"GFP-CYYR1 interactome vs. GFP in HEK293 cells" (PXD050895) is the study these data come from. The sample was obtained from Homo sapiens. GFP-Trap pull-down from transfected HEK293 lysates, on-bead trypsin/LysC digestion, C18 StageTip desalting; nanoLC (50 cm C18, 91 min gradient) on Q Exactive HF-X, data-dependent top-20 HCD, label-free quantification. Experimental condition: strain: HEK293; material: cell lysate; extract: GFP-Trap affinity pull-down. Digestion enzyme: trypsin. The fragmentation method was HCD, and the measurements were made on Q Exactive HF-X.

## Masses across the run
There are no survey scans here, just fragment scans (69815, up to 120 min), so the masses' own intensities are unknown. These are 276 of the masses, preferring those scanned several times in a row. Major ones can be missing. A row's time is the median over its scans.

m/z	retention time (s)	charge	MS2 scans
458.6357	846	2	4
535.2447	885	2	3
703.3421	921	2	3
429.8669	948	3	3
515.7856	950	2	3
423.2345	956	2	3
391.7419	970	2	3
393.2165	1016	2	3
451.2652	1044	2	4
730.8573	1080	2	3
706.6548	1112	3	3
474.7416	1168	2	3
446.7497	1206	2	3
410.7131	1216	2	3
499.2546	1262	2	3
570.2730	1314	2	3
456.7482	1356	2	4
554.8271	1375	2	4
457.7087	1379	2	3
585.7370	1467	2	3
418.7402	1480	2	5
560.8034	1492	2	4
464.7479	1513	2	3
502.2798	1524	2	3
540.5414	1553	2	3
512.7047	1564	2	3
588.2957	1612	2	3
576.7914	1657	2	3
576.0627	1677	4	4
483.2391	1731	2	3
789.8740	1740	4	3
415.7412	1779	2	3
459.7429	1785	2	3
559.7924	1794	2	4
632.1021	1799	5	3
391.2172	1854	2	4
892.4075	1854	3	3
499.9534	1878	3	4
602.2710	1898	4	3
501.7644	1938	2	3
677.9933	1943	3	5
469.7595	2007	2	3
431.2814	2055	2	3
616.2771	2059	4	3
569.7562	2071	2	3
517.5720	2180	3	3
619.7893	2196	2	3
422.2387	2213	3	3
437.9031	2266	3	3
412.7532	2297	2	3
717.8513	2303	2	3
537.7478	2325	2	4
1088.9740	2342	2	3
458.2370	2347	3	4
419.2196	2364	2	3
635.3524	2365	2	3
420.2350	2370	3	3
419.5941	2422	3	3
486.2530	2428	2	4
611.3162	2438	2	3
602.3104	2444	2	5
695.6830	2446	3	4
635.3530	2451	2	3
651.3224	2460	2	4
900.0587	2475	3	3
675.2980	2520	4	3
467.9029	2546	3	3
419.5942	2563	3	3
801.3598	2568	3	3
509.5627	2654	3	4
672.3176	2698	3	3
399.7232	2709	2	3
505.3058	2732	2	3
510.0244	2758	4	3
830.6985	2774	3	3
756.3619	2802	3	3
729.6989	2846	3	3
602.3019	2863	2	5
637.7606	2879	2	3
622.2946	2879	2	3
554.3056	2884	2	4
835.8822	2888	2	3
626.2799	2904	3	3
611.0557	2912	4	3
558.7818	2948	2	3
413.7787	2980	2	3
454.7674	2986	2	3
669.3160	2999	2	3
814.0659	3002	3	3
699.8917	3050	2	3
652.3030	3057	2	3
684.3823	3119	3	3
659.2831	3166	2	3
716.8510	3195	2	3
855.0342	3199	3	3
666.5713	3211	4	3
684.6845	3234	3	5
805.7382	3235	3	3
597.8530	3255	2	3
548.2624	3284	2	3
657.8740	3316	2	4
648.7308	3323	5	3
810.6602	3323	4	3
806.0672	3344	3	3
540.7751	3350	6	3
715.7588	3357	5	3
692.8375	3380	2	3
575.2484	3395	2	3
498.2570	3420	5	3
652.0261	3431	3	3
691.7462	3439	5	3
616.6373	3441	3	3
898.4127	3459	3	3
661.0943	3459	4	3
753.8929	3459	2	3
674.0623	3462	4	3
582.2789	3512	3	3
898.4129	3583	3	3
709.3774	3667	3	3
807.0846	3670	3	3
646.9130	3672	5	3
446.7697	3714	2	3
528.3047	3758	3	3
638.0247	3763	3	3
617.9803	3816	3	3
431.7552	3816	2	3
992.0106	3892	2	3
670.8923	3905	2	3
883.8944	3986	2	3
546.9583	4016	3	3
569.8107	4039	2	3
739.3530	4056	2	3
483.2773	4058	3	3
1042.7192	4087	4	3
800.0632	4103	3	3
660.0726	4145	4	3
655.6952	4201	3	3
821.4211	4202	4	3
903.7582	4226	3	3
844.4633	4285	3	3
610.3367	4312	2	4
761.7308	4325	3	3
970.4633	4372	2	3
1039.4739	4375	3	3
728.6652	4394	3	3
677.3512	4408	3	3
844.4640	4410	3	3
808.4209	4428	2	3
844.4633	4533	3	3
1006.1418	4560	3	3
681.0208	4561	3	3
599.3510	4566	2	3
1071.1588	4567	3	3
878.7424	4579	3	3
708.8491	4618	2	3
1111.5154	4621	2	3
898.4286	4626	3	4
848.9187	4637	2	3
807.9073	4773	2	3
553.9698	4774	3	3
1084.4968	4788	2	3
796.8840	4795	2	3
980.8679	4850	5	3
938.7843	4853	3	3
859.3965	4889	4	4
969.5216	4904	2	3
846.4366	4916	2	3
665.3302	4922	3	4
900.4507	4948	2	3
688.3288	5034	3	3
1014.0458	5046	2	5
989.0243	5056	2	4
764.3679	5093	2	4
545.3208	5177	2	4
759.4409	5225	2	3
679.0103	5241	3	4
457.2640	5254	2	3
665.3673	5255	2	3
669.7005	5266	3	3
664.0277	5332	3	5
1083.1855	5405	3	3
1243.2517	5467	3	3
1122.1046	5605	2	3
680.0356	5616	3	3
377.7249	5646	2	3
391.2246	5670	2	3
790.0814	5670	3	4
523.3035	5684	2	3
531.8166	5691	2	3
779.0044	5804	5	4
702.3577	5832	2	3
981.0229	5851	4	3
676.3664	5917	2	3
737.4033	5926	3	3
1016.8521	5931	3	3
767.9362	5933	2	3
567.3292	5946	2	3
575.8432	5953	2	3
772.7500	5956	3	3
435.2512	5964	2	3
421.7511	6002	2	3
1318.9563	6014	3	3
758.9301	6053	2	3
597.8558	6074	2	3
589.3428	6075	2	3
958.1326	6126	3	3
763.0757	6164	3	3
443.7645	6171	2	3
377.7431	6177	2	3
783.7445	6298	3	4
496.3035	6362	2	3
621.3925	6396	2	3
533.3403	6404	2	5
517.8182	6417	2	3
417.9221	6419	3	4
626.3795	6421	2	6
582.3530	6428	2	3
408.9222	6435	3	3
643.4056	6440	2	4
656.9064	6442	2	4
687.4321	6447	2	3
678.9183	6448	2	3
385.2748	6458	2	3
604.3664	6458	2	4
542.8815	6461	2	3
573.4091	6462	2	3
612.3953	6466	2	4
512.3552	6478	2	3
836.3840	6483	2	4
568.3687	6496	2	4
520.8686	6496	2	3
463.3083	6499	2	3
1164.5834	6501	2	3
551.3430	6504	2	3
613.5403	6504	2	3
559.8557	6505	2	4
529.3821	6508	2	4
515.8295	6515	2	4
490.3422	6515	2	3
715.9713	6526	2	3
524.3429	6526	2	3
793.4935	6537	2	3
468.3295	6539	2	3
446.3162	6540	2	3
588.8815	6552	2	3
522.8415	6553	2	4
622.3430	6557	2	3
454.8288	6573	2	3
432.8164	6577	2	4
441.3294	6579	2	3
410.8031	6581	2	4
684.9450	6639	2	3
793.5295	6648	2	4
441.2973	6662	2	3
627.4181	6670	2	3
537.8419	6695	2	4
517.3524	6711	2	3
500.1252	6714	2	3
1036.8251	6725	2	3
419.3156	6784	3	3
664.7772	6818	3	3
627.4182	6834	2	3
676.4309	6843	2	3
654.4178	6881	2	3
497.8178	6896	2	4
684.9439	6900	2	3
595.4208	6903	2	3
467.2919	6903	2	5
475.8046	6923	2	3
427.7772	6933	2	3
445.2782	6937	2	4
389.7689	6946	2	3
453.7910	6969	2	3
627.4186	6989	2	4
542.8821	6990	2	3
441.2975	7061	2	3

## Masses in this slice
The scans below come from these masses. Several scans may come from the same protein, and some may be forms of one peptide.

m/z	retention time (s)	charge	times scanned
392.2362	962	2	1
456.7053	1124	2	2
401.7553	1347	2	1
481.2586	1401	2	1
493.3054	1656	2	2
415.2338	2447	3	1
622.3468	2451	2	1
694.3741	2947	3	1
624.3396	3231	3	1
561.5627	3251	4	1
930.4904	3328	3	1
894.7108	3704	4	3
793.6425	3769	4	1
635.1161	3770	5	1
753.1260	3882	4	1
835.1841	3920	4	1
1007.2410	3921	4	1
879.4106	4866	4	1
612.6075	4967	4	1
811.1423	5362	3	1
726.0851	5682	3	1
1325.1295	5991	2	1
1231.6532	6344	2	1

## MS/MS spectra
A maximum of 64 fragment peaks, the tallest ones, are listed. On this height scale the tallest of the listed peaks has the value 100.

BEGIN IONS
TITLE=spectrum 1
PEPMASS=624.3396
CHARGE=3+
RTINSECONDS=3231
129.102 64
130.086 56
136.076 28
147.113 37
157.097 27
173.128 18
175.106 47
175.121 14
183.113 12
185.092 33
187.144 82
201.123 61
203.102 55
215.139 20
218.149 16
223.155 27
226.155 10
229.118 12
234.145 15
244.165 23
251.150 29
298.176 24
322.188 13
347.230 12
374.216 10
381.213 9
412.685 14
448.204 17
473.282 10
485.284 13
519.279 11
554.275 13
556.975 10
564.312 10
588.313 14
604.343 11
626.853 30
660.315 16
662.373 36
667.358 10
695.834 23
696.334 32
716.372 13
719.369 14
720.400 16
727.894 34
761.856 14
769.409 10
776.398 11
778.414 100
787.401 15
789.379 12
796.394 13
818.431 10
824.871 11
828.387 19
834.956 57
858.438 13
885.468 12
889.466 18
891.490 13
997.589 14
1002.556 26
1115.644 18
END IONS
What each peak is: 129.10 (y1-H2O); 130.09 (y1-NH3); 147.11 (y1); 173.13 (int(LS-CO)); 175.11 (a2); 183.11 (int(LS-H2O)); 185.09 (b2-H2O); 187.14 (int(TI-CO)); 201.12 (int(LS)); 203.10 (b2); 215.14 (int(TI)); 223.16 (int(HL-CO)); 229.12 (int(DL)); 234.15 (y2); 251.15 (int(HL)); 298.18 (b3-H2O); 322.19 (int(AHL)); 347.23 (y3); 519.28 (y14^3); 556.98 (y15^3); 626.85 (y11^2); 662.37 (y12^2); 719.37 (y13-NH3^2); 727.89 (y13^2); 769.41 (y14-H2O^2); 778.41 (y14^2); 818.43 (y7); 834.96 (y15^2); 889.47 (y8); 1002.56 (y9); 1115.64 (y10)
Rank 1: TTITMAHLLAAREDLSK
Assignment confidence: near certain
Alternatives: none found
From: Protein FAM98B (FAM98B, Q52LJ0)

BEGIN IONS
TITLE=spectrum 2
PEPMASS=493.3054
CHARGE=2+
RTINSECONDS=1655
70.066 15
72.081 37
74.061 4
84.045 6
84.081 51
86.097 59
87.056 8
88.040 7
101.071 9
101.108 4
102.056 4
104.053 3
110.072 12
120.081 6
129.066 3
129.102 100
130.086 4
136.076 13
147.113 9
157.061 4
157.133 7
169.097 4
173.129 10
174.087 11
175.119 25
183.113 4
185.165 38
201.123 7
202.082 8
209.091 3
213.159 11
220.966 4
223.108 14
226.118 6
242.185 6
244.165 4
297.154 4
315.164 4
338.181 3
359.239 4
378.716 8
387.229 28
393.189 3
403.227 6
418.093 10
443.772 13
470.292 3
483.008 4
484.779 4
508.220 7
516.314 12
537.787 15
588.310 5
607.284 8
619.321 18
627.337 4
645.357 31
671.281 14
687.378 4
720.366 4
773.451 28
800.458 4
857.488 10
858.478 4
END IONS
What each peak is: 72.08 (V immonium); 84.05 (E-H2O immonium); 84.08 (K-NH3 immonium); 86.10 (L/I immonium); 101.11 (K immonium); 102.06 (E immonium); 175.12 (y1); 185.17 (a2); 213.16 (b2); 378.72 (y6-NH3^2); 387.23 (y6^2); 403.23 (y3); 443.77 (y7^2); 470.29 (b4); 516.31 (y4); 645.36 (y5); 773.45 (y6)
Rank 1: VLKEIVER
Assignment confidence: near certain
Alternatives: none found
From: Caprin-1 (CAPRIN1, Q14444)
Apparently also in the isolation window: NSLYDM(ox)AR/2 at m/z 493.22, with 202.08 (b2); 315.16 (b3); 393.19 (y3); 508.22 (y4); 671.28 (y5)

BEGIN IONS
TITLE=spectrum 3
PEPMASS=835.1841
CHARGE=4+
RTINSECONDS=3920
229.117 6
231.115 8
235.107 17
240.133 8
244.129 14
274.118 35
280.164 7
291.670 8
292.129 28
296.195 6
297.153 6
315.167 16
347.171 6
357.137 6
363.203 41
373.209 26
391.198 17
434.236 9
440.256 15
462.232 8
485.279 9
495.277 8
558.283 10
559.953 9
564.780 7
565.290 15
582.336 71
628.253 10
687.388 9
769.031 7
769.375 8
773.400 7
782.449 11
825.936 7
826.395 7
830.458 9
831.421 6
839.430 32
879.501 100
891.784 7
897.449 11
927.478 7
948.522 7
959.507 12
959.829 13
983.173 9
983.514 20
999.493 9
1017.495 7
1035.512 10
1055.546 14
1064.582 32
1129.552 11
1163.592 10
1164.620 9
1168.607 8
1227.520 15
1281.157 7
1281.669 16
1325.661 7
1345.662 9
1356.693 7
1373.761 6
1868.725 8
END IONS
What each peak is: 229.12 (int(VE)); 235.11 (b2); 244.13 (int(SGV)); 274.12 (b3-H2O); 291.67 (y6^2); 292.13 (b3); 315.17 (int(SGVA)); 363.20 (a4); 391.20 (b4); 434.24 (a5); 440.26 (y9^2); 462.23 (b5); 485.28 (y5); 495.28 (y10-H2O^2); 582.34 (y6); 687.39 (y14^2); 782.45 (y8); 879.50 (y9); 959.51 (y29^3); 983.17 (y30^3); 983.51 (y30^3 M+1); 1064.58 (y11); 1281.16 (y26^2); 1281.67 (y26^2 M+1)
Rank 1: FSGVASVESSSGEAFHVGKTPIVGQPSIPGGPVR
Assignment confidence: very likely
Alternatives: none found
From: Alpha-2-HS-glycoprotein (AHSG, P12763, Bos taurus), a common contaminant

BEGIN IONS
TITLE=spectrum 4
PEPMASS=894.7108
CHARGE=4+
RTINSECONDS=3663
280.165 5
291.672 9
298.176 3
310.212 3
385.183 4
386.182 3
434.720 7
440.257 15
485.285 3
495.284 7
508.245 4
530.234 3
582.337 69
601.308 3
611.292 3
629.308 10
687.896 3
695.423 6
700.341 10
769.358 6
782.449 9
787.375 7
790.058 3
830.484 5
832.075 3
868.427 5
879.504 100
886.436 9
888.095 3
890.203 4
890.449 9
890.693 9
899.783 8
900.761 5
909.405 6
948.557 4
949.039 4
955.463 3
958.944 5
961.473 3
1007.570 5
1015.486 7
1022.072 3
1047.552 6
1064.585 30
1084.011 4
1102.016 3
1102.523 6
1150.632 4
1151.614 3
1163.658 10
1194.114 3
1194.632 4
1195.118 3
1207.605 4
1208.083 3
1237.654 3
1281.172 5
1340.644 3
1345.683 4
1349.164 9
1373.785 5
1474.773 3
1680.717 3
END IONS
Compared with scan 3, the neutral mass is about 238.11 Da heavier. Shared peaks include scan 3's y5, y6, y6^2, y8, y9, y9^2, y11 and y26^2. Moved by the same mass: that scan's b3 to 530.23 (b5 here), b4 to 629.31 (b6 here), b5 to 700.34 (b7 here).
What each peak is: 280.17 (int(PSI-H2O)); 291.67 (y6^2); 298.18 (int(PSI)); 310.21 (int(PIV)); 385.18 (b8-H2O^2); 386.18 (b3); 434.72 (b9-H2O^2); 440.26 (y9^2); 485.29 (y5); 495.28 (y10-H2O^2); 508.25 (b10^2); 530.23 (b5); 582.34 (y6); 601.31 (a6); 611.29 (b6-H2O); 629.31 (b6); 695.42 (y7); 700.34 (b7); 769.36 (b8-H2O); 782.45 (y8); 787.38 (b8); 830.48 (y17^2); 868.43 (b9-H2O); 879.50 (y9); 886.44 (b9); 890.20 (precursor-H2O^4); 890.45 (precursor-NH3^4); 890.69 (precursor-NH3^4 M+1); 899.78 (b27^3); 909.41 (b18^2); 948.56 (y19^2); 958.94 (b19^2); 1007.57 (y10); 1015.49 (b10); 1022.07 (y20^2); 1047.55 (y11-NH3); 1064.59 (y11); 1102.02 (b22^2); 1102.52 (b11); 1150.63 (y23^2); 1163.66 (y12); 1237.65 (y25^2); 1281.17 (y26^2); 1340.64 (b27-NH3^2); 1345.68 (y27^2); 1349.16 (b27^2); 1373.79 (y14); 1680.72 (b17)
Rank 1: HTFSGVASVESSSGEAFHVGKTPIVGQPSIPGGPVR
Assignment confidence: near certain
Alternatives: none found
From: Alpha-2-HS-glycoprotein (AHSG, P12763, Bos taurus), a common contaminant

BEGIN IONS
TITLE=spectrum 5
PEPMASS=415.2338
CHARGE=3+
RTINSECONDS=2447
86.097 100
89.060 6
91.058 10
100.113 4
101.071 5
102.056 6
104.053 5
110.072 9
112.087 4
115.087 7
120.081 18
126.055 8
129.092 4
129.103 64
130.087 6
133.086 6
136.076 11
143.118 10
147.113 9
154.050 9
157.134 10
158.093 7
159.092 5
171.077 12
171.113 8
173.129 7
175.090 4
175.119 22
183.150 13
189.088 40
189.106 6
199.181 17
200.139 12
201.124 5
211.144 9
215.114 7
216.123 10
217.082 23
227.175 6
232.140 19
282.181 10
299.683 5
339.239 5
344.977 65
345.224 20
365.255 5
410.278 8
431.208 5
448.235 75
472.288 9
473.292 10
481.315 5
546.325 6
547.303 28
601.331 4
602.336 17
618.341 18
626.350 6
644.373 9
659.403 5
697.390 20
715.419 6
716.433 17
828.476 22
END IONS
What each peak is: 86.10 (L/I immonium); 102.06 (E immonium); 112.09 (R-NH3 immonium); 143.12 (int(AV-CO)); 158.09 (y1-NH3); 171.11 (int(AV)); 175.12 (y1); 183.15 (int(PL-CO)); 189.09 (a2); 200.14 (int(AK)); 211.14 (int(PL)); 215.11 (y2-NH3); 217.08 (b2); 232.14 (y2); 282.18 (int(PLA)); 339.24 (int(KPL)); 345.22 (y3); 410.28 (int(AKPL)); 431.21 (y4-NH3); 448.24 (y4); 547.30 (y5); 618.34 (y6); 626.35 (b6); 697.39 (b7); 828.48 (y8)
Rank 1: SEAKPLAVCLGR
Assignment confidence: near certain
Alternatives: none found
From: Threonylcarbamoyl-AMP synthase (YRDC, Q86U90)

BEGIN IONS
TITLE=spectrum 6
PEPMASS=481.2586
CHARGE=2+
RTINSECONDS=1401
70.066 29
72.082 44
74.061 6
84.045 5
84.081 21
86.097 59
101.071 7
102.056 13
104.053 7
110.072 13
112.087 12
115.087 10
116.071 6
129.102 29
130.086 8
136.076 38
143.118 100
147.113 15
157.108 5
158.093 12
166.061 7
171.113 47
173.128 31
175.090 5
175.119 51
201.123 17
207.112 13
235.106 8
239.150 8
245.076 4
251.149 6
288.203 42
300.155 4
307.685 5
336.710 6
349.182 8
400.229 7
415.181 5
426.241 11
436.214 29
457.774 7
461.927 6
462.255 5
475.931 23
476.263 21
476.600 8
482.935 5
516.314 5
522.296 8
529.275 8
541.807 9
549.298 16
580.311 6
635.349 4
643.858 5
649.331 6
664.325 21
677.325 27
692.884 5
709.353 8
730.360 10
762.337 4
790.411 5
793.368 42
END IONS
What each peak is: no ion series assigned
Rank 1: no peptide assigned

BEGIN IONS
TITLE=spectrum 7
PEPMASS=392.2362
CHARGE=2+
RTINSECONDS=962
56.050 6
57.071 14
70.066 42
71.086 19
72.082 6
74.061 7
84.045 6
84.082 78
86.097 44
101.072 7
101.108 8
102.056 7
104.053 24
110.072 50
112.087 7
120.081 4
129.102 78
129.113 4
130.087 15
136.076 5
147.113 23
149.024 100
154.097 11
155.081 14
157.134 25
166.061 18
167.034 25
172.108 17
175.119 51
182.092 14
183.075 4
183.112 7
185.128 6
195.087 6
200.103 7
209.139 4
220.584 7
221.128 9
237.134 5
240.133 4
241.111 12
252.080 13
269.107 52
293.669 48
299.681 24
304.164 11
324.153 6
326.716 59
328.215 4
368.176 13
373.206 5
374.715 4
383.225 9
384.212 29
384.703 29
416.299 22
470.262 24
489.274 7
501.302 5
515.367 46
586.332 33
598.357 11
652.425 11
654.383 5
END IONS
What each peak is: no ion series assigned
Rank 1: no confident match

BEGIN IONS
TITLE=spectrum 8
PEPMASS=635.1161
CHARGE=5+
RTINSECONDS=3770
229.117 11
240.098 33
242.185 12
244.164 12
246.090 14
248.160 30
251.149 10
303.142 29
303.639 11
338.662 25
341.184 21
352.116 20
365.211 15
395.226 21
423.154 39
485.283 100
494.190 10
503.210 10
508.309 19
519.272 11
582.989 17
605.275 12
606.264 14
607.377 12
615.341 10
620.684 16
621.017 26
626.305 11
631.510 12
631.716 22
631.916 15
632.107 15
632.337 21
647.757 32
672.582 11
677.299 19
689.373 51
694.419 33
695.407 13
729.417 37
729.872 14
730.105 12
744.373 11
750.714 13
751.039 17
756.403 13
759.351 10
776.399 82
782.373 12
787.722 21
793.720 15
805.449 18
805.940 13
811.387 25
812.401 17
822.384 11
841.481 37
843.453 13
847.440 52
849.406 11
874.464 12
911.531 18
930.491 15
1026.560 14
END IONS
What each peak is: 229.12 (int(VE)); 240.10 (b2-NH3); 242.19 (int(LK)); 248.16 (y2); 251.15 (int(IH)); 303.14 (b5-H2O^2); 303.64 (b5-NH3^2); 338.66 (b6-H2O^2); 395.23 (y3); 485.28 (y8^2); 508.31 (y4); 582.99 (y15^3); 605.28 (b5-H2O); 606.26 (b5-NH3); 607.38 (y5); 620.68 (y16^3); 621.02 (y16^3 M+1); 631.51 (precursor-H2O^5); 631.72 (precursor-NH3^5); 631.92 (precursor-NH3^5 M+1); 647.76 (b12-H2O^2); 677.30 (b6-NH3); 694.42 (y6); 750.71 (y20^3); 793.72 (y21^3); 805.45 (y14^2); 841.48 (y7); 1026.56 (y9)
Rank 1: QQTQHAVEGDCDIHVLKQDGQFSVLFTK
Assignment confidence: very likely
Alternatives: none found
From: Alpha-2-HS-glycoprotein (AHSG, P12763, Bos taurus), a common contaminant

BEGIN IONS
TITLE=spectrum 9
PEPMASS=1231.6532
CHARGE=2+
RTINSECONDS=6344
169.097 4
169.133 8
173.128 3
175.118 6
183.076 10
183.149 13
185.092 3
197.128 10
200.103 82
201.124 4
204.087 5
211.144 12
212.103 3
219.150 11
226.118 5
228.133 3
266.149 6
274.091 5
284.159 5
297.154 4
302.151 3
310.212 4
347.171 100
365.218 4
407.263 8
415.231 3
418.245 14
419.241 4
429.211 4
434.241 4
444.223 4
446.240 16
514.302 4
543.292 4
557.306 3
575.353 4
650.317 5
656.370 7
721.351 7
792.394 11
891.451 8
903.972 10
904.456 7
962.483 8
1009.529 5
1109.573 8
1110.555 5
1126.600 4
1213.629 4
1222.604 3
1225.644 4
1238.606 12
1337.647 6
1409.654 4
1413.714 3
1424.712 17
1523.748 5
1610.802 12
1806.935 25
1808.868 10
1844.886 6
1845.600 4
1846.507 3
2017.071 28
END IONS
What each peak is: 169.13 (int(VP-CO)); 183.08 (b2-NH3); 183.15 (int(PL-CO)); 197.13 (int(VP)); 200.10 (b2); 201.12 (y2-NH3); 211.14 (int(PL)); 266.15 (int(PVS-H2O)); 284.16 (int(PVS)); 310.21 (int(VPL)); 347.17 (b3); 407.26 (int(VPLP)); 418.25 (a4); 429.21 (b4-NH3); 434.24 (y4); 446.24 (b4); 543.29 (b5); 650.32 (y6); 656.37 (b6); 721.35 (y7); 792.39 (y8); 891.45 (y9); 903.97 (y18^2); 962.48 (y10); 1109.57 (y11); 1238.61 (y12); 1424.71 (y14); 1523.75 (y15); 1610.80 (y16); 1806.94 (y18); 2017.07 (y20)
Rank 1: AQFVPLPVSVSVEFAVAATDCIAK
Assignment confidence: near certain
Alternatives: none found
From: Alpha-2-HS-glycoprotein (AHSG, P12763, Bos taurus), a common contaminant

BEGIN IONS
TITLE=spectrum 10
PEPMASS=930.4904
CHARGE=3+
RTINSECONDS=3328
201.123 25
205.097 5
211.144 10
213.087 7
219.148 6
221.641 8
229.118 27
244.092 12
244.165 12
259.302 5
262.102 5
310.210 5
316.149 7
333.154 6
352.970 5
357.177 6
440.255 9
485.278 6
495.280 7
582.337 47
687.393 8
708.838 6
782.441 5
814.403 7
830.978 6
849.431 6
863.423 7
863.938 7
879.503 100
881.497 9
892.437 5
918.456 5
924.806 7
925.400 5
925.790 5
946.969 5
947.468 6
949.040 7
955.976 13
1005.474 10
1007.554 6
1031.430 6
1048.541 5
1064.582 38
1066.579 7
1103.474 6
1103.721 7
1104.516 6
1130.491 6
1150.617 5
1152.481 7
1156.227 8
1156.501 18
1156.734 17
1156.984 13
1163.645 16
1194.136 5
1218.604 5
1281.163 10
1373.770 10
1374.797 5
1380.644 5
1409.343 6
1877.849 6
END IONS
Compared with scan 3, this peptide measures about 548.26 Da lighter. Shared peaks include scan 3's y5, y6, y8, y9, y9^2, y11, y14^2 and y26^2.
What each peak is: 201.12 (a2); 211.14 (int(PI)); 229.12 (b2); 244.09 (int(SSS-H2O)); 262.10 (int(SSS)); 310.21 (int(PIV)); 316.15 (b3); 440.26 (y9^2); 485.28 (y5); 495.28 (y10-H2O^2); 582.34 (y6); 687.39 (y14^2); 708.84 (b14^2); 782.44 (y8); 863.42 (b17^2); 879.50 (y9); 924.81 (precursor-NH3^3); 946.97 (b19-H2O^2); 947.47 (b19-NH3^2); 955.98 (b19^2); 1007.55 (y10); 1031.43 (b10); 1064.58 (y11); 1130.49 (b11); 1150.62 (y23^2); 1163.65 (y12); 1194.14 (y24^2); 1281.16 (y26^2); 1373.77 (y14)
Rank 1: VESSSGEAFHVGKTPIVGQPSIPGGPVR
Assignment confidence: near certain
Alternatives: none found
From: Alpha-2-HS-glycoprotein (AHSG, P12763, Bos taurus), a common contaminant

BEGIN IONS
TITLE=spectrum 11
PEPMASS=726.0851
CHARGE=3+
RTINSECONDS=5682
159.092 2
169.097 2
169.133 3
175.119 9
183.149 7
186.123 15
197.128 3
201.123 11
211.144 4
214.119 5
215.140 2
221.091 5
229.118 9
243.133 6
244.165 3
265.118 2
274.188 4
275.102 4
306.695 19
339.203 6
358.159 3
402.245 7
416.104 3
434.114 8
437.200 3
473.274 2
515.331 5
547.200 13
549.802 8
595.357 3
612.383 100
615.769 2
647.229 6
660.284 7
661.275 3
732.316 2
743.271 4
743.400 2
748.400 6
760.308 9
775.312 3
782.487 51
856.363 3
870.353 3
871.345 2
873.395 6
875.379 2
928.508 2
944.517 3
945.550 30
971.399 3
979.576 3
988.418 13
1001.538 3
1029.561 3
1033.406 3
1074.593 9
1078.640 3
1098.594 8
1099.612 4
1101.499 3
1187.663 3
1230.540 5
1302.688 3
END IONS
What each peak is: 169.13 (a2); 175.12 (y1); 197.13 (b2); 549.80 (y10^2); 748.40 (y6); 944.52 (y8); 1001.54 (y9); 1078.64 (b10); 1098.59 (y10)
Rank 1: VPEGLLKDLLPGPVTLVMER
Assignment confidence: very likely
Alternatives: none found
From: Threonylcarbamoyl-AMP synthase (YRDC, Q86U90)

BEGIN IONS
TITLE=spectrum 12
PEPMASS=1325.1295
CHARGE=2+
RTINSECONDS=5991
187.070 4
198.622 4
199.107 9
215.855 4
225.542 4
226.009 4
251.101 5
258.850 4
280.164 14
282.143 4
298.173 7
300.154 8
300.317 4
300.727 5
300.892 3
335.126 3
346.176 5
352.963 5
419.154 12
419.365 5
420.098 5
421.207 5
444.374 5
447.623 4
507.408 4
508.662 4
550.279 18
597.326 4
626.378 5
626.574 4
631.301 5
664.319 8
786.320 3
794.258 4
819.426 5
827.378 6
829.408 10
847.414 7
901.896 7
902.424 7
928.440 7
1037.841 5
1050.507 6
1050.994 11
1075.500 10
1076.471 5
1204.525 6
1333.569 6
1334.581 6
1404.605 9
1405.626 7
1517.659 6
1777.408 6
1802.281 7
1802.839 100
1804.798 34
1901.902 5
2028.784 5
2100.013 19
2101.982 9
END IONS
What each peak is: 187.07 (int(GE)); 199.11 (int(PT)); 251.10 (b2); 280.16 (int(PTV-H2O)); 282.14 (int(IGE-H2O)); 298.17 (int(PTV)); 300.15 (int(IGE)); 346.18 (b3-H2O); 421.21 (b4); 550.28 (y4); 664.32 (y5); 819.43 (a8); 827.38 (y6); 829.41 (b8-H2O); 847.41 (b8); 928.44 (y7); 1050.51 (y18^2); 1075.50 (y8); 1204.53 (y9); 1333.57 (y10); 1334.58 (y10 M+1); 1404.61 (y11); 1802.84 (y15); 1901.90 (y16)
Rank 1: YSIGEPTVPSTLAEEFTYNPFMR
Assignment confidence: near certain
Alternatives: none found
From: Hydroxyacylglutathione hydrolase, mitochondrial (HAGH, Q16775)

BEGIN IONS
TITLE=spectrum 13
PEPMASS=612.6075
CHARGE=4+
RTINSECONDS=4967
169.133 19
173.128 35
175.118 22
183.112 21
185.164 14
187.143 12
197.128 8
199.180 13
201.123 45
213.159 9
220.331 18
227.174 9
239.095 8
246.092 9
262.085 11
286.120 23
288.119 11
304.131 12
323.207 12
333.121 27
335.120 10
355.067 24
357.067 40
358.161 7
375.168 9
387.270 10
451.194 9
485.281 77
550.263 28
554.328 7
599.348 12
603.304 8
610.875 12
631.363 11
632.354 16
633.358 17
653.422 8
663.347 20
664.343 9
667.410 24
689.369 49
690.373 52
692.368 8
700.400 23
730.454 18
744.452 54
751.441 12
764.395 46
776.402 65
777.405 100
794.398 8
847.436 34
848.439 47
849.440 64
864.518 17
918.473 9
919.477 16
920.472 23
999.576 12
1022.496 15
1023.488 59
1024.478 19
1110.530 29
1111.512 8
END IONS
What each peak is: 175.12 (y1); 451.19 (y3); 550.26 (y4); 554.33 (b10^2); 599.35 (y5-CH4SO); 610.88 (b11^2); 663.35 (y5); 667.41 (b12^2); 700.40 (y6-CH4SO); 744.45 (b14^2); 751.44 (b7); 764.40 (y6); 864.52 (b8)
Rank 1: VRVPEGLLKDLLPGPVTLVM(ox)ER
Assignment confidence: near certain
Alternatives: none found
From: Threonylcarbamoyl-AMP synthase (YRDC, Q86U90)

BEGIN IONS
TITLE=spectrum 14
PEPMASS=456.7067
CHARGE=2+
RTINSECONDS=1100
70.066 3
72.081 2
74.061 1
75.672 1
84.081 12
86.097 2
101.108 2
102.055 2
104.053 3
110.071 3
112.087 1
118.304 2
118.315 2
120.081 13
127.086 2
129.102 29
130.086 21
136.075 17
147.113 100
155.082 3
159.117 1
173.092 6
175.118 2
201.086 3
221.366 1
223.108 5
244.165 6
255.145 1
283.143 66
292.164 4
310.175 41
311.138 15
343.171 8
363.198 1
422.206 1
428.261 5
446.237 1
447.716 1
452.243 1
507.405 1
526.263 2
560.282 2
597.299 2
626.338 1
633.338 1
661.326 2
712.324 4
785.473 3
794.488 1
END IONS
What each peak is: 74.06 (T immonium); 102.06 (E immonium); 112.09 (R-NH3 immonium); 136.08 (Y immonium); 173.09 (a2); 175.12 (y1); 201.09 (b2); 363.20 (y3); 526.26 (y4); 597.30 (y5); 712.32 (y6)
Rank 1: AEDAYTSR
Assignment confidence: very likely
Alternatives: none found
From: Clustered mitochondria protein homolog (CLUH, O75153)

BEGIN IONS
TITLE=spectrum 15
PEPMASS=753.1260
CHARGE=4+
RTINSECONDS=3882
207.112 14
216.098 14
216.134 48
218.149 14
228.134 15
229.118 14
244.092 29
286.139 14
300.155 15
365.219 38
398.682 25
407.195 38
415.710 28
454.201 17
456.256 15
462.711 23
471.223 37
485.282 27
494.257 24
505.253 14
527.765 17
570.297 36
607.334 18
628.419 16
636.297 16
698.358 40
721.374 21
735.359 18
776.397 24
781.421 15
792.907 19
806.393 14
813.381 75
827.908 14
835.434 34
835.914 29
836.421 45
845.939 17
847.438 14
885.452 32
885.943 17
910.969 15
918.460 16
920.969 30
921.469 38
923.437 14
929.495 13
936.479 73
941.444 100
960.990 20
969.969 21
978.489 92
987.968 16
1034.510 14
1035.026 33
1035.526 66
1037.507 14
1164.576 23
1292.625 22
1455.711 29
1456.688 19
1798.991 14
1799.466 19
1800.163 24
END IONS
What each peak is: 216.10 (int(TN)); 216.13 (int(SK)); 218.15 (y2); 228.13 (int(LN)); 229.12 (int(LD)); 244.09 (int(QD)); 286.14 (int(DAV)); 300.16 (int(LDA)); 365.22 (y3); 398.68 (b7-NH3^2); 407.20 (b7^2); 456.26 (b4); 462.71 (b8-NH3^2); 471.22 (b8^2); 494.26 (y4); 527.77 (b9^2); 570.30 (b5); 607.33 (y5); 698.36 (b6); 721.37 (y6); 813.38 (b7); 835.43 (y7); 835.91 (y14^2); 836.42 (y14^2 M+1); 885.45 (y15^2); 918.46 (y8-H2O); 920.97 (y16^2); 921.47 (y16^2 M+1); 923.44 (b8-H2O); 936.48 (y8); 941.44 (b8); 969.97 (y17-NH3^2); 978.49 (y17^2); 987.97 (b17^2); 1035.03 (y18^2); 1035.53 (y18^2 M+1); 1037.51 (b18^2); 1164.58 (y10); 1292.63 (y11); 1455.71 (y12)
Rank 1: GERLNQDQLDAVSKYQEVTNNLEFAK
Assignment confidence: near certain
Alternatives: none found
From: Caprin-1 (CAPRIN1, Q14444)

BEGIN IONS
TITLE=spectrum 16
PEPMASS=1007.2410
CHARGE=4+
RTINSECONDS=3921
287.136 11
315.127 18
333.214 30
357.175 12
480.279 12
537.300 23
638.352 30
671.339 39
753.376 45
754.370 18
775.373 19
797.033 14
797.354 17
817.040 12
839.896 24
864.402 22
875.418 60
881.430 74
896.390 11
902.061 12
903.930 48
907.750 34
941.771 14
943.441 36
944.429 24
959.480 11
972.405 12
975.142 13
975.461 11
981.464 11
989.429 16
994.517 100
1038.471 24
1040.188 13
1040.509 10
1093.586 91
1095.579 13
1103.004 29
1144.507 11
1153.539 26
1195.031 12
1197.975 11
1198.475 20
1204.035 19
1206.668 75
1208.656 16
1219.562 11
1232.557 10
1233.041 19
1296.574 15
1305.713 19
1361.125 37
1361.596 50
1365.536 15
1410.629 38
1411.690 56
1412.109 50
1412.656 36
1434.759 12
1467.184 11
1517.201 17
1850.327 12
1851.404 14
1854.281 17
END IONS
What each peak is: 287.14 (int(TGQ)); 315.13 (int(GQE)); 333.21 (y3); 357.18 (int(QEV)); 480.28 (y4); 537.30 (y5); 638.35 (y6); 671.34 (b7); 753.38 (y7); 775.37 (b15^2); 839.90 (b16^2); 864.40 (y8-NH3); 875.42 (b17^2); 881.43 (y8); 903.93 (b18^2); 907.75 (b27^3); 943.44 (b19-H2O^2); 994.52 (y9); 1038.47 (b21^2); 1093.59 (y10); 1103.00 (b22^2); 1144.51 (b23-H2O^2); 1153.54 (b23^2); 1195.03 (b24-H2O^2); 1204.04 (b24^2); 1206.67 (y11); 1232.56 (b25^2); 1296.57 (b26^2); 1305.71 (y12); 1361.13 (b27^2); 1410.63 (b28^2); 1434.76 (b14); 1467.18 (b29^2)
Rank 1: KEAAAAEPPRENGLDEAGPGDETTGQEVIVIQDTGFSVK
Assignment confidence: near certain
Alternatives: none found
From: Clustered mitochondria protein homolog (CLUH, O75153)

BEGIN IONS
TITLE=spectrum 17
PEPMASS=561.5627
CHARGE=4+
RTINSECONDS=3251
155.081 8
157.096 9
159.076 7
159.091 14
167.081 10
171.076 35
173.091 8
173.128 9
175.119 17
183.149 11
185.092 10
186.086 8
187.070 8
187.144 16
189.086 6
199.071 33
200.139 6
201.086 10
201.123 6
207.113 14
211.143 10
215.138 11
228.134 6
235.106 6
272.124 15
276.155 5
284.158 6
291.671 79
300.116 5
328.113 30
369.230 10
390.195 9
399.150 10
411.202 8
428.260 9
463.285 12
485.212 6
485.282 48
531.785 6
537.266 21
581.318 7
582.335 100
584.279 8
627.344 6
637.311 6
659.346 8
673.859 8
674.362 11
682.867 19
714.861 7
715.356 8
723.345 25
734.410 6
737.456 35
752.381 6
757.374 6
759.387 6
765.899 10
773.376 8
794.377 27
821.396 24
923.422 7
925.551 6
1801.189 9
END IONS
Relative to scan 10, this peptide measures about 546.23 Da lighter. The peaks in common include scan 10's y5 and y6. Shifted by that mass, divided by the ion's charge: that scan's b10 to 485.21 (b4 here), b19^2 to 682.87 (b13^2 here).
What each peak is: 173.09 (a2); 175.12 (y1); 201.09 (b2); 291.67 (y6^2); 428.26 (y4); 485.21 (b4); 485.28 (y5); 531.79 (b10-H2O^2); 581.32 (b11-H2O^2); 582.34 (y6); 584.28 (b5); 673.86 (b13-H2O^2); 674.36 (b13-H2O^2 M+1); 682.87 (b13^2); 765.90 (b15-H2O^2)
Rank 1: EAFHVGKTPIVGQPSIPGGPVR
Assignment confidence: very likely
Alternatives: none found
From: Alpha-2-HS-glycoprotein (AHSG, P12763, Bos taurus), a common contaminant

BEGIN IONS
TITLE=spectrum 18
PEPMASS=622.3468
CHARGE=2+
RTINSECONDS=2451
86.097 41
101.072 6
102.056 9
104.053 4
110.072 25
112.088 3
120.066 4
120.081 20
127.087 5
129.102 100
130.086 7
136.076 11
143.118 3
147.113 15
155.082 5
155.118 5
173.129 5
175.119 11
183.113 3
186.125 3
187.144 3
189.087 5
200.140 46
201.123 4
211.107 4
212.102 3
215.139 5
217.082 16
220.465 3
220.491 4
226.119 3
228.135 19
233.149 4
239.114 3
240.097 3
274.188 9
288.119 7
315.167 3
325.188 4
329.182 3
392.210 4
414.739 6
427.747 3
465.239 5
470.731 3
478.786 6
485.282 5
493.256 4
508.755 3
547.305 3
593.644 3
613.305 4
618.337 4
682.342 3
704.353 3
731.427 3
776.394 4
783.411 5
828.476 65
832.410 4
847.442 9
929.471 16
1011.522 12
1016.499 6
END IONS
The same neutral mass as scan 5, at another charge and at about the same time. The peaks in common include scan 5's b2, y1, y5, y6 and y8.
What each peak is: 86.10 (L/I immonium); 102.06 (E immonium); 112.09 (R-NH3 immonium); 175.12 (y1); 189.09 (a2); 217.08 (b2); 288.12 (b3); 329.18 (int(EAK)); 414.74 (y8^2); 478.79 (y9^2); 547.31 (y5); 618.34 (y6); 731.43 (y7); 828.48 (y8)
Rank 1: SEAKPLAVCLGR
Assignment confidence: near certain
Alternatives: none found
From: Threonylcarbamoyl-AMP synthase (YRDC, Q86U90)

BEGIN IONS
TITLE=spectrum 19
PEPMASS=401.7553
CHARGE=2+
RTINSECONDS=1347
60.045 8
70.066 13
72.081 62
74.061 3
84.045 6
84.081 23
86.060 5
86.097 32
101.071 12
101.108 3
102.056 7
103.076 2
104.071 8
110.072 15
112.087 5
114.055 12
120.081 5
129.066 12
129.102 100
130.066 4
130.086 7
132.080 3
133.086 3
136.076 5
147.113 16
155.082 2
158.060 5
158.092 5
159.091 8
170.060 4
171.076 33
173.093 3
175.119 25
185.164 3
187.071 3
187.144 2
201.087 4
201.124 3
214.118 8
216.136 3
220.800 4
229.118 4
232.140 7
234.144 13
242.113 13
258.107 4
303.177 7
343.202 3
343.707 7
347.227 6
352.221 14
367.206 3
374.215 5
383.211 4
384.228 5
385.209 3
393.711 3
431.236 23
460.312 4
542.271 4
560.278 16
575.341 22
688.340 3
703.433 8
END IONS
What each peak is: 60.05 (S immonium); 72.08 (V immonium); 84.08 (K-NH3 immonium); 86.10 (L/I immonium); 101.11 (K immonium); 129.10 (y1-H2O); 130.09 (y1-NH3); 147.11 (y1); 216.14 (y2-H2O); 234.14 (y2); 343.71 (y6-NH3^2); 347.23 (y3); 352.22 (y6^2); 460.31 (y4); 575.34 (y5); 703.43 (y6)
Rank 1: VKDILSK
Assignment confidence: near certain
Alternatives: none found
From: Protein FAM98B (FAM98B, Q52LJ0)

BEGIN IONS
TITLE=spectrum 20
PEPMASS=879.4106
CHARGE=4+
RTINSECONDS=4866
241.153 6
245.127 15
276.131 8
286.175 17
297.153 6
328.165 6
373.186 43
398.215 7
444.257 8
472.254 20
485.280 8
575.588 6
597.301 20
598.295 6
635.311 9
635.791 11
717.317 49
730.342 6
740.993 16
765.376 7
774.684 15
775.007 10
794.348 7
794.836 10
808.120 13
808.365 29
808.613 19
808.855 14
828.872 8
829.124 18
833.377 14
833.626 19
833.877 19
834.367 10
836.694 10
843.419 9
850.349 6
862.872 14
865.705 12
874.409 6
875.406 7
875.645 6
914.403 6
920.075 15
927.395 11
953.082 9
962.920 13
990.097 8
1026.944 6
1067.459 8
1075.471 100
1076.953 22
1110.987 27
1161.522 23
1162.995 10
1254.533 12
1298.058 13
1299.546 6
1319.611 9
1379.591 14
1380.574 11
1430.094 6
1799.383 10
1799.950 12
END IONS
What each peak is: 245.13 (y2-NH3); 276.13 (int(FQ)); 286.18 (b3); 297.15 (int(APQ)); 373.19 (int(PFQ)); 472.25 (int(PFQV)); 575.59 (y15^3); 597.30 (y5); 635.31 (int(PFQVY)); 635.79 (y11^2); 717.32 (y19^3); 740.99 (y20^3); 774.68 (y21^3); 794.35 (y14^2); 833.38 (y29^4); 833.63 (y29^4 M+1); 833.88 (y29^4 M+2); 836.69 (y22^3); 862.87 (y15^2); 865.71 (y23^3); 920.08 (y24^3); 927.40 (y16^2); 953.08 (y25^3); 962.92 (y17^2); 1026.94 (y18^2); 1075.47 (y19^2); 1110.99 (y20^2); 1161.52 (y21^2); 1254.53 (y22^2); 1298.06 (y23^2); 1379.59 (y24^2)
Rank 1: IATPFQVYSWTAPQAEHAMDCVRAEDAYTSR
Assignment confidence: near certain
Alternatives: none found
From: Clustered mitochondria protein homolog (CLUH, O75153)

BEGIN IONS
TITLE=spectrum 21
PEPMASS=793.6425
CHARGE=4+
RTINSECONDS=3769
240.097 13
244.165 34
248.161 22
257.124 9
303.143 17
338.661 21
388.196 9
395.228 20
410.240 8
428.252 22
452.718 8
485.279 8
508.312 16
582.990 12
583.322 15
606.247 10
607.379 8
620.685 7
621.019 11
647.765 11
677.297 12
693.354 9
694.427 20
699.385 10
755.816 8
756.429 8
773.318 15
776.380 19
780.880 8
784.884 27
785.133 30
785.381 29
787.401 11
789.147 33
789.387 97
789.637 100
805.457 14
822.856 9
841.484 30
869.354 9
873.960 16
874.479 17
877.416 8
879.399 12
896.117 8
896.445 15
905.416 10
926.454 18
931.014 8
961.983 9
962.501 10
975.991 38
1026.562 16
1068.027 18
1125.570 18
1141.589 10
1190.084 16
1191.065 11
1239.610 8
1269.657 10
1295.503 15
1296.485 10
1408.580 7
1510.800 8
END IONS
Same neutral mass as scan 8, in a different charge state and at about the same time. The peaks in common include that scan's y5, y6, y7, y8^2, y9, y14^2, y15^3 and y16^3.
What each peak is: 240.10 (b2-NH3); 248.16 (y2); 257.12 (b2); 303.14 (b5-H2O^2); 338.66 (b6-H2O^2); 388.20 (b7-H2O^2); 395.23 (y3); 452.72 (b8-H2O^2); 485.28 (y8^2); 508.31 (y4); 582.99 (y15^3); 583.32 (y15^3 M+1); 607.38 (y5); 620.69 (y16^3); 621.02 (y16^3 M+1); 647.77 (b12-H2O^2); 677.30 (b6-NH3); 693.35 (y18^3); 694.43 (y6); 699.39 (y12^2); 773.32 (b14-NH3^2); 776.38 (b7-NH3); 789.15 (precursor-H2O^4); 789.39 (precursor-NH3^4); 789.64 (precursor-NH3^4 M+1); 805.46 (y14^2); 822.86 (b15-NH3^2); 841.48 (y7); 879.40 (b16-NH3^2); 896.12 (y24^3); 896.45 (y24^3 M+1); 905.42 (b8-NH3); 926.45 (b25^3); 1026.56 (y9); 1125.57 (y20^2); 1141.59 (y10); 1190.08 (y21^2); 1239.61 (y22^2); 1269.66 (y11); 1295.50 (b12-NH3); 1408.58 (b13-NH3); 1510.80 (y13)
Rank 1: QQTQHAVEGDCDIHVLKQDGQFSVLFTK
Assignment confidence: near certain
Alternatives: none found
From: Alpha-2-HS-glycoprotein (AHSG, P12763, Bos taurus), a common contaminant

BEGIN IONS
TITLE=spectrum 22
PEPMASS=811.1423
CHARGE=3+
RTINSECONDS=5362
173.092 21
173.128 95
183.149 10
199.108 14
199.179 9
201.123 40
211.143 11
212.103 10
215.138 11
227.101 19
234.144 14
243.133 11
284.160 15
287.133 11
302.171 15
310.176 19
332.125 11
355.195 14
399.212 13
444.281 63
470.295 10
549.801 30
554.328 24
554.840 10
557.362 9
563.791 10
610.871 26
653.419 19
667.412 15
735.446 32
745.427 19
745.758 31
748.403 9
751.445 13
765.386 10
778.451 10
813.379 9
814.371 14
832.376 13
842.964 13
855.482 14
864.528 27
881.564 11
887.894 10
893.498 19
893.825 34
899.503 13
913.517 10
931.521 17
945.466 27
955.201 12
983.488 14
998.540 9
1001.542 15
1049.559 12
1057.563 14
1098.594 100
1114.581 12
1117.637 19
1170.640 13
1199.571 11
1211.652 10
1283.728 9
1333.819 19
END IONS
Compared with scan 13, this peptide measures about 16.00 Da lighter. Shared peaks include scan 13's b7, b8, b10^2, b11^2 and b12^2. Shifted by that mass: that scan's y6 to 748.40.
What each peak is: 287.13 (y2-NH3); 355.20 (int(GPVT)); 470.30 (int(LLKD)); 549.80 (y10^2); 554.33 (b10^2); 610.87 (b11^2); 667.41 (b12^2); 735.45 (b14-H2O^2); 748.40 (y6); 751.45 (b7); 864.53 (b8); 1001.54 (y9); 1098.59 (y10); 1333.82 (b12)
Rank 1: VRVPEGLLKDLLPGPVTLVMER
Assignment confidence: very likely
Alternatives: none found
From: Threonylcarbamoyl-AMP synthase (YRDC, Q86U90)

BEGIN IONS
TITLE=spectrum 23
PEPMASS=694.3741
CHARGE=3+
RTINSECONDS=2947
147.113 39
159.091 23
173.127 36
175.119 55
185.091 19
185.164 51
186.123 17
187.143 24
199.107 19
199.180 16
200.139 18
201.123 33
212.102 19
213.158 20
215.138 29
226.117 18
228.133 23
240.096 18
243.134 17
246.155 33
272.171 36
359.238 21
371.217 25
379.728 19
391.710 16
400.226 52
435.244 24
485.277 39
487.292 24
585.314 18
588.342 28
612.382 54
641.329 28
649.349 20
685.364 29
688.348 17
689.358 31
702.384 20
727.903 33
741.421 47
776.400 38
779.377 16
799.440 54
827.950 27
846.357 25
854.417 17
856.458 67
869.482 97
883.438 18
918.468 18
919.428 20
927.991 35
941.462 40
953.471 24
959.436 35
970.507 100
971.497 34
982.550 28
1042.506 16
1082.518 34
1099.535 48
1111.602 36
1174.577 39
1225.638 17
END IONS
What each peak is: 175.12 (y1); 186.12 (b3^2); 187.14 (int(TL-CO)); 212.10 (int(PN)); 215.14 (int(TL)); 243.13 (int(LE)); 246.16 (y2); 359.24 (y3); 371.22 (b6^2); 391.71 (y7-NH3^2); 400.23 (y7^2); 435.24 (b7^2); 487.29 (y4); 588.34 (y5); 612.38 (b5); 685.36 (y6-NH3); 702.38 (y6); 741.42 (b6); 799.44 (y7); 856.46 (y8); 869.48 (b7); 918.47 (b16^2); 953.47 (y9-NH3); 970.51 (y9); 982.55 (b8); 1082.52 (y10-NH3); 1099.54 (y10); 1111.60 (b9); 1225.64 (b10)
Rank 1: IRTLQEQLENGPNTQLAR
Assignment confidence: near certain
Alternatives: none found
From: Ribosome-binding protein 1 (RRBP1, Q9P2E9)

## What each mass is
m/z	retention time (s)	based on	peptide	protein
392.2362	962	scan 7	unlabelled	-
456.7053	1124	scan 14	AEDAYTSR	CLUH
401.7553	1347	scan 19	VKDILSK	FAM98B
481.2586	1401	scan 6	unlabelled	-
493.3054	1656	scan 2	VLKEIVER	CAPRIN1
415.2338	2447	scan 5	SEAKPLAVCLGR	YRDC
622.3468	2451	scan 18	SEAKPLAVCLGR	YRDC
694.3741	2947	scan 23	IRTLQEQLENGPNTQLAR	RRBP1
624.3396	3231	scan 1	TTITMAHLLAAREDLSK	FAM98B
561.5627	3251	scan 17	EAFHVGKTPIVGQPSIPGGPVR	AHSG of Bos taurus, a contaminant
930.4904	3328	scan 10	VESSSGEAFHVGKTPIVGQPSIPGGPVR	AHSG of Bos taurus, a contaminant
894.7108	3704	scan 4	HTFSGVASVESSSGEAFHVGKTPIVGQPSIPGGPVR	AHSG of Bos taurus, a contaminant
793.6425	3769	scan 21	QQTQHAVEGDCDIHVLKQDGQFSVLFTK	AHSG of Bos taurus, a contaminant
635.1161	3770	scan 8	QQTQHAVEGDCDIHVLKQDGQFSVLFTK	AHSG of Bos taurus, a contaminant
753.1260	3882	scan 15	GERLNQDQLDAVSKYQEVTNNLEFAK	CAPRIN1
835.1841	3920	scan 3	FSGVASVESSSGEAFHVGKTPIVGQPSIPGGPVR	AHSG of Bos taurus, a contaminant
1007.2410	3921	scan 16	KEAAAAEPPRENGLDEAGPGDETTGQEVIVIQDTGFSVK	CLUH
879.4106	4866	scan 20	IATPFQVYSWTAPQAEHAMDCVRAEDAYTSR	CLUH
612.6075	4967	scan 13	VRVPEGLLKDLLPGPVTLVM(ox)ER	YRDC
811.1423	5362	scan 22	VRVPEGLLKDLLPGPVTLVMER	YRDC
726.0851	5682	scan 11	VPEGLLKDLLPGPVTLVMER	YRDC
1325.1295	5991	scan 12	YSIGEPTVPSTLAEEFTYNPFMR	HAGH
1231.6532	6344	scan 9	AQFVPLPVSVSVEFAVAATDCIAK	AHSG of Bos taurus, a contaminant

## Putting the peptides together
- Scans 1 and 19: 2 peptides of Protein FAM98B (FAM98B, Q52LJ0). These scans cover residues 178-184 and 264-280 of its 433 residues.
- Scans 2 and 15: 2 peptides of Caprin-1 (CAPRIN1, Q14444). These scans cover residues 85-110 and 232-239 of its 709 residues.
- Scans 3, 4, 8, 9, 10, 17 and 21: 6 peptides of Alpha-2-HS-glycoprotein (AHSG, P12763, Bos taurus), a common contaminant. These scans cover residues 104-131, 188-211 and 313-348 of its 359 residues.
- Scans 5, 11, 13, 18 and 22: 3 peptides of Threonylcarbamoyl-AMP synthase (YRDC, Q86U90). These scans cover residues 113-124 and 134-155 of its 279 residues.
- Scans 14, 16 and 20: 3 peptides of Clustered mitochondria protein homolog (CLUH, O75153). These scans cover residues 13-51 and 313-343 of its 1309 residues.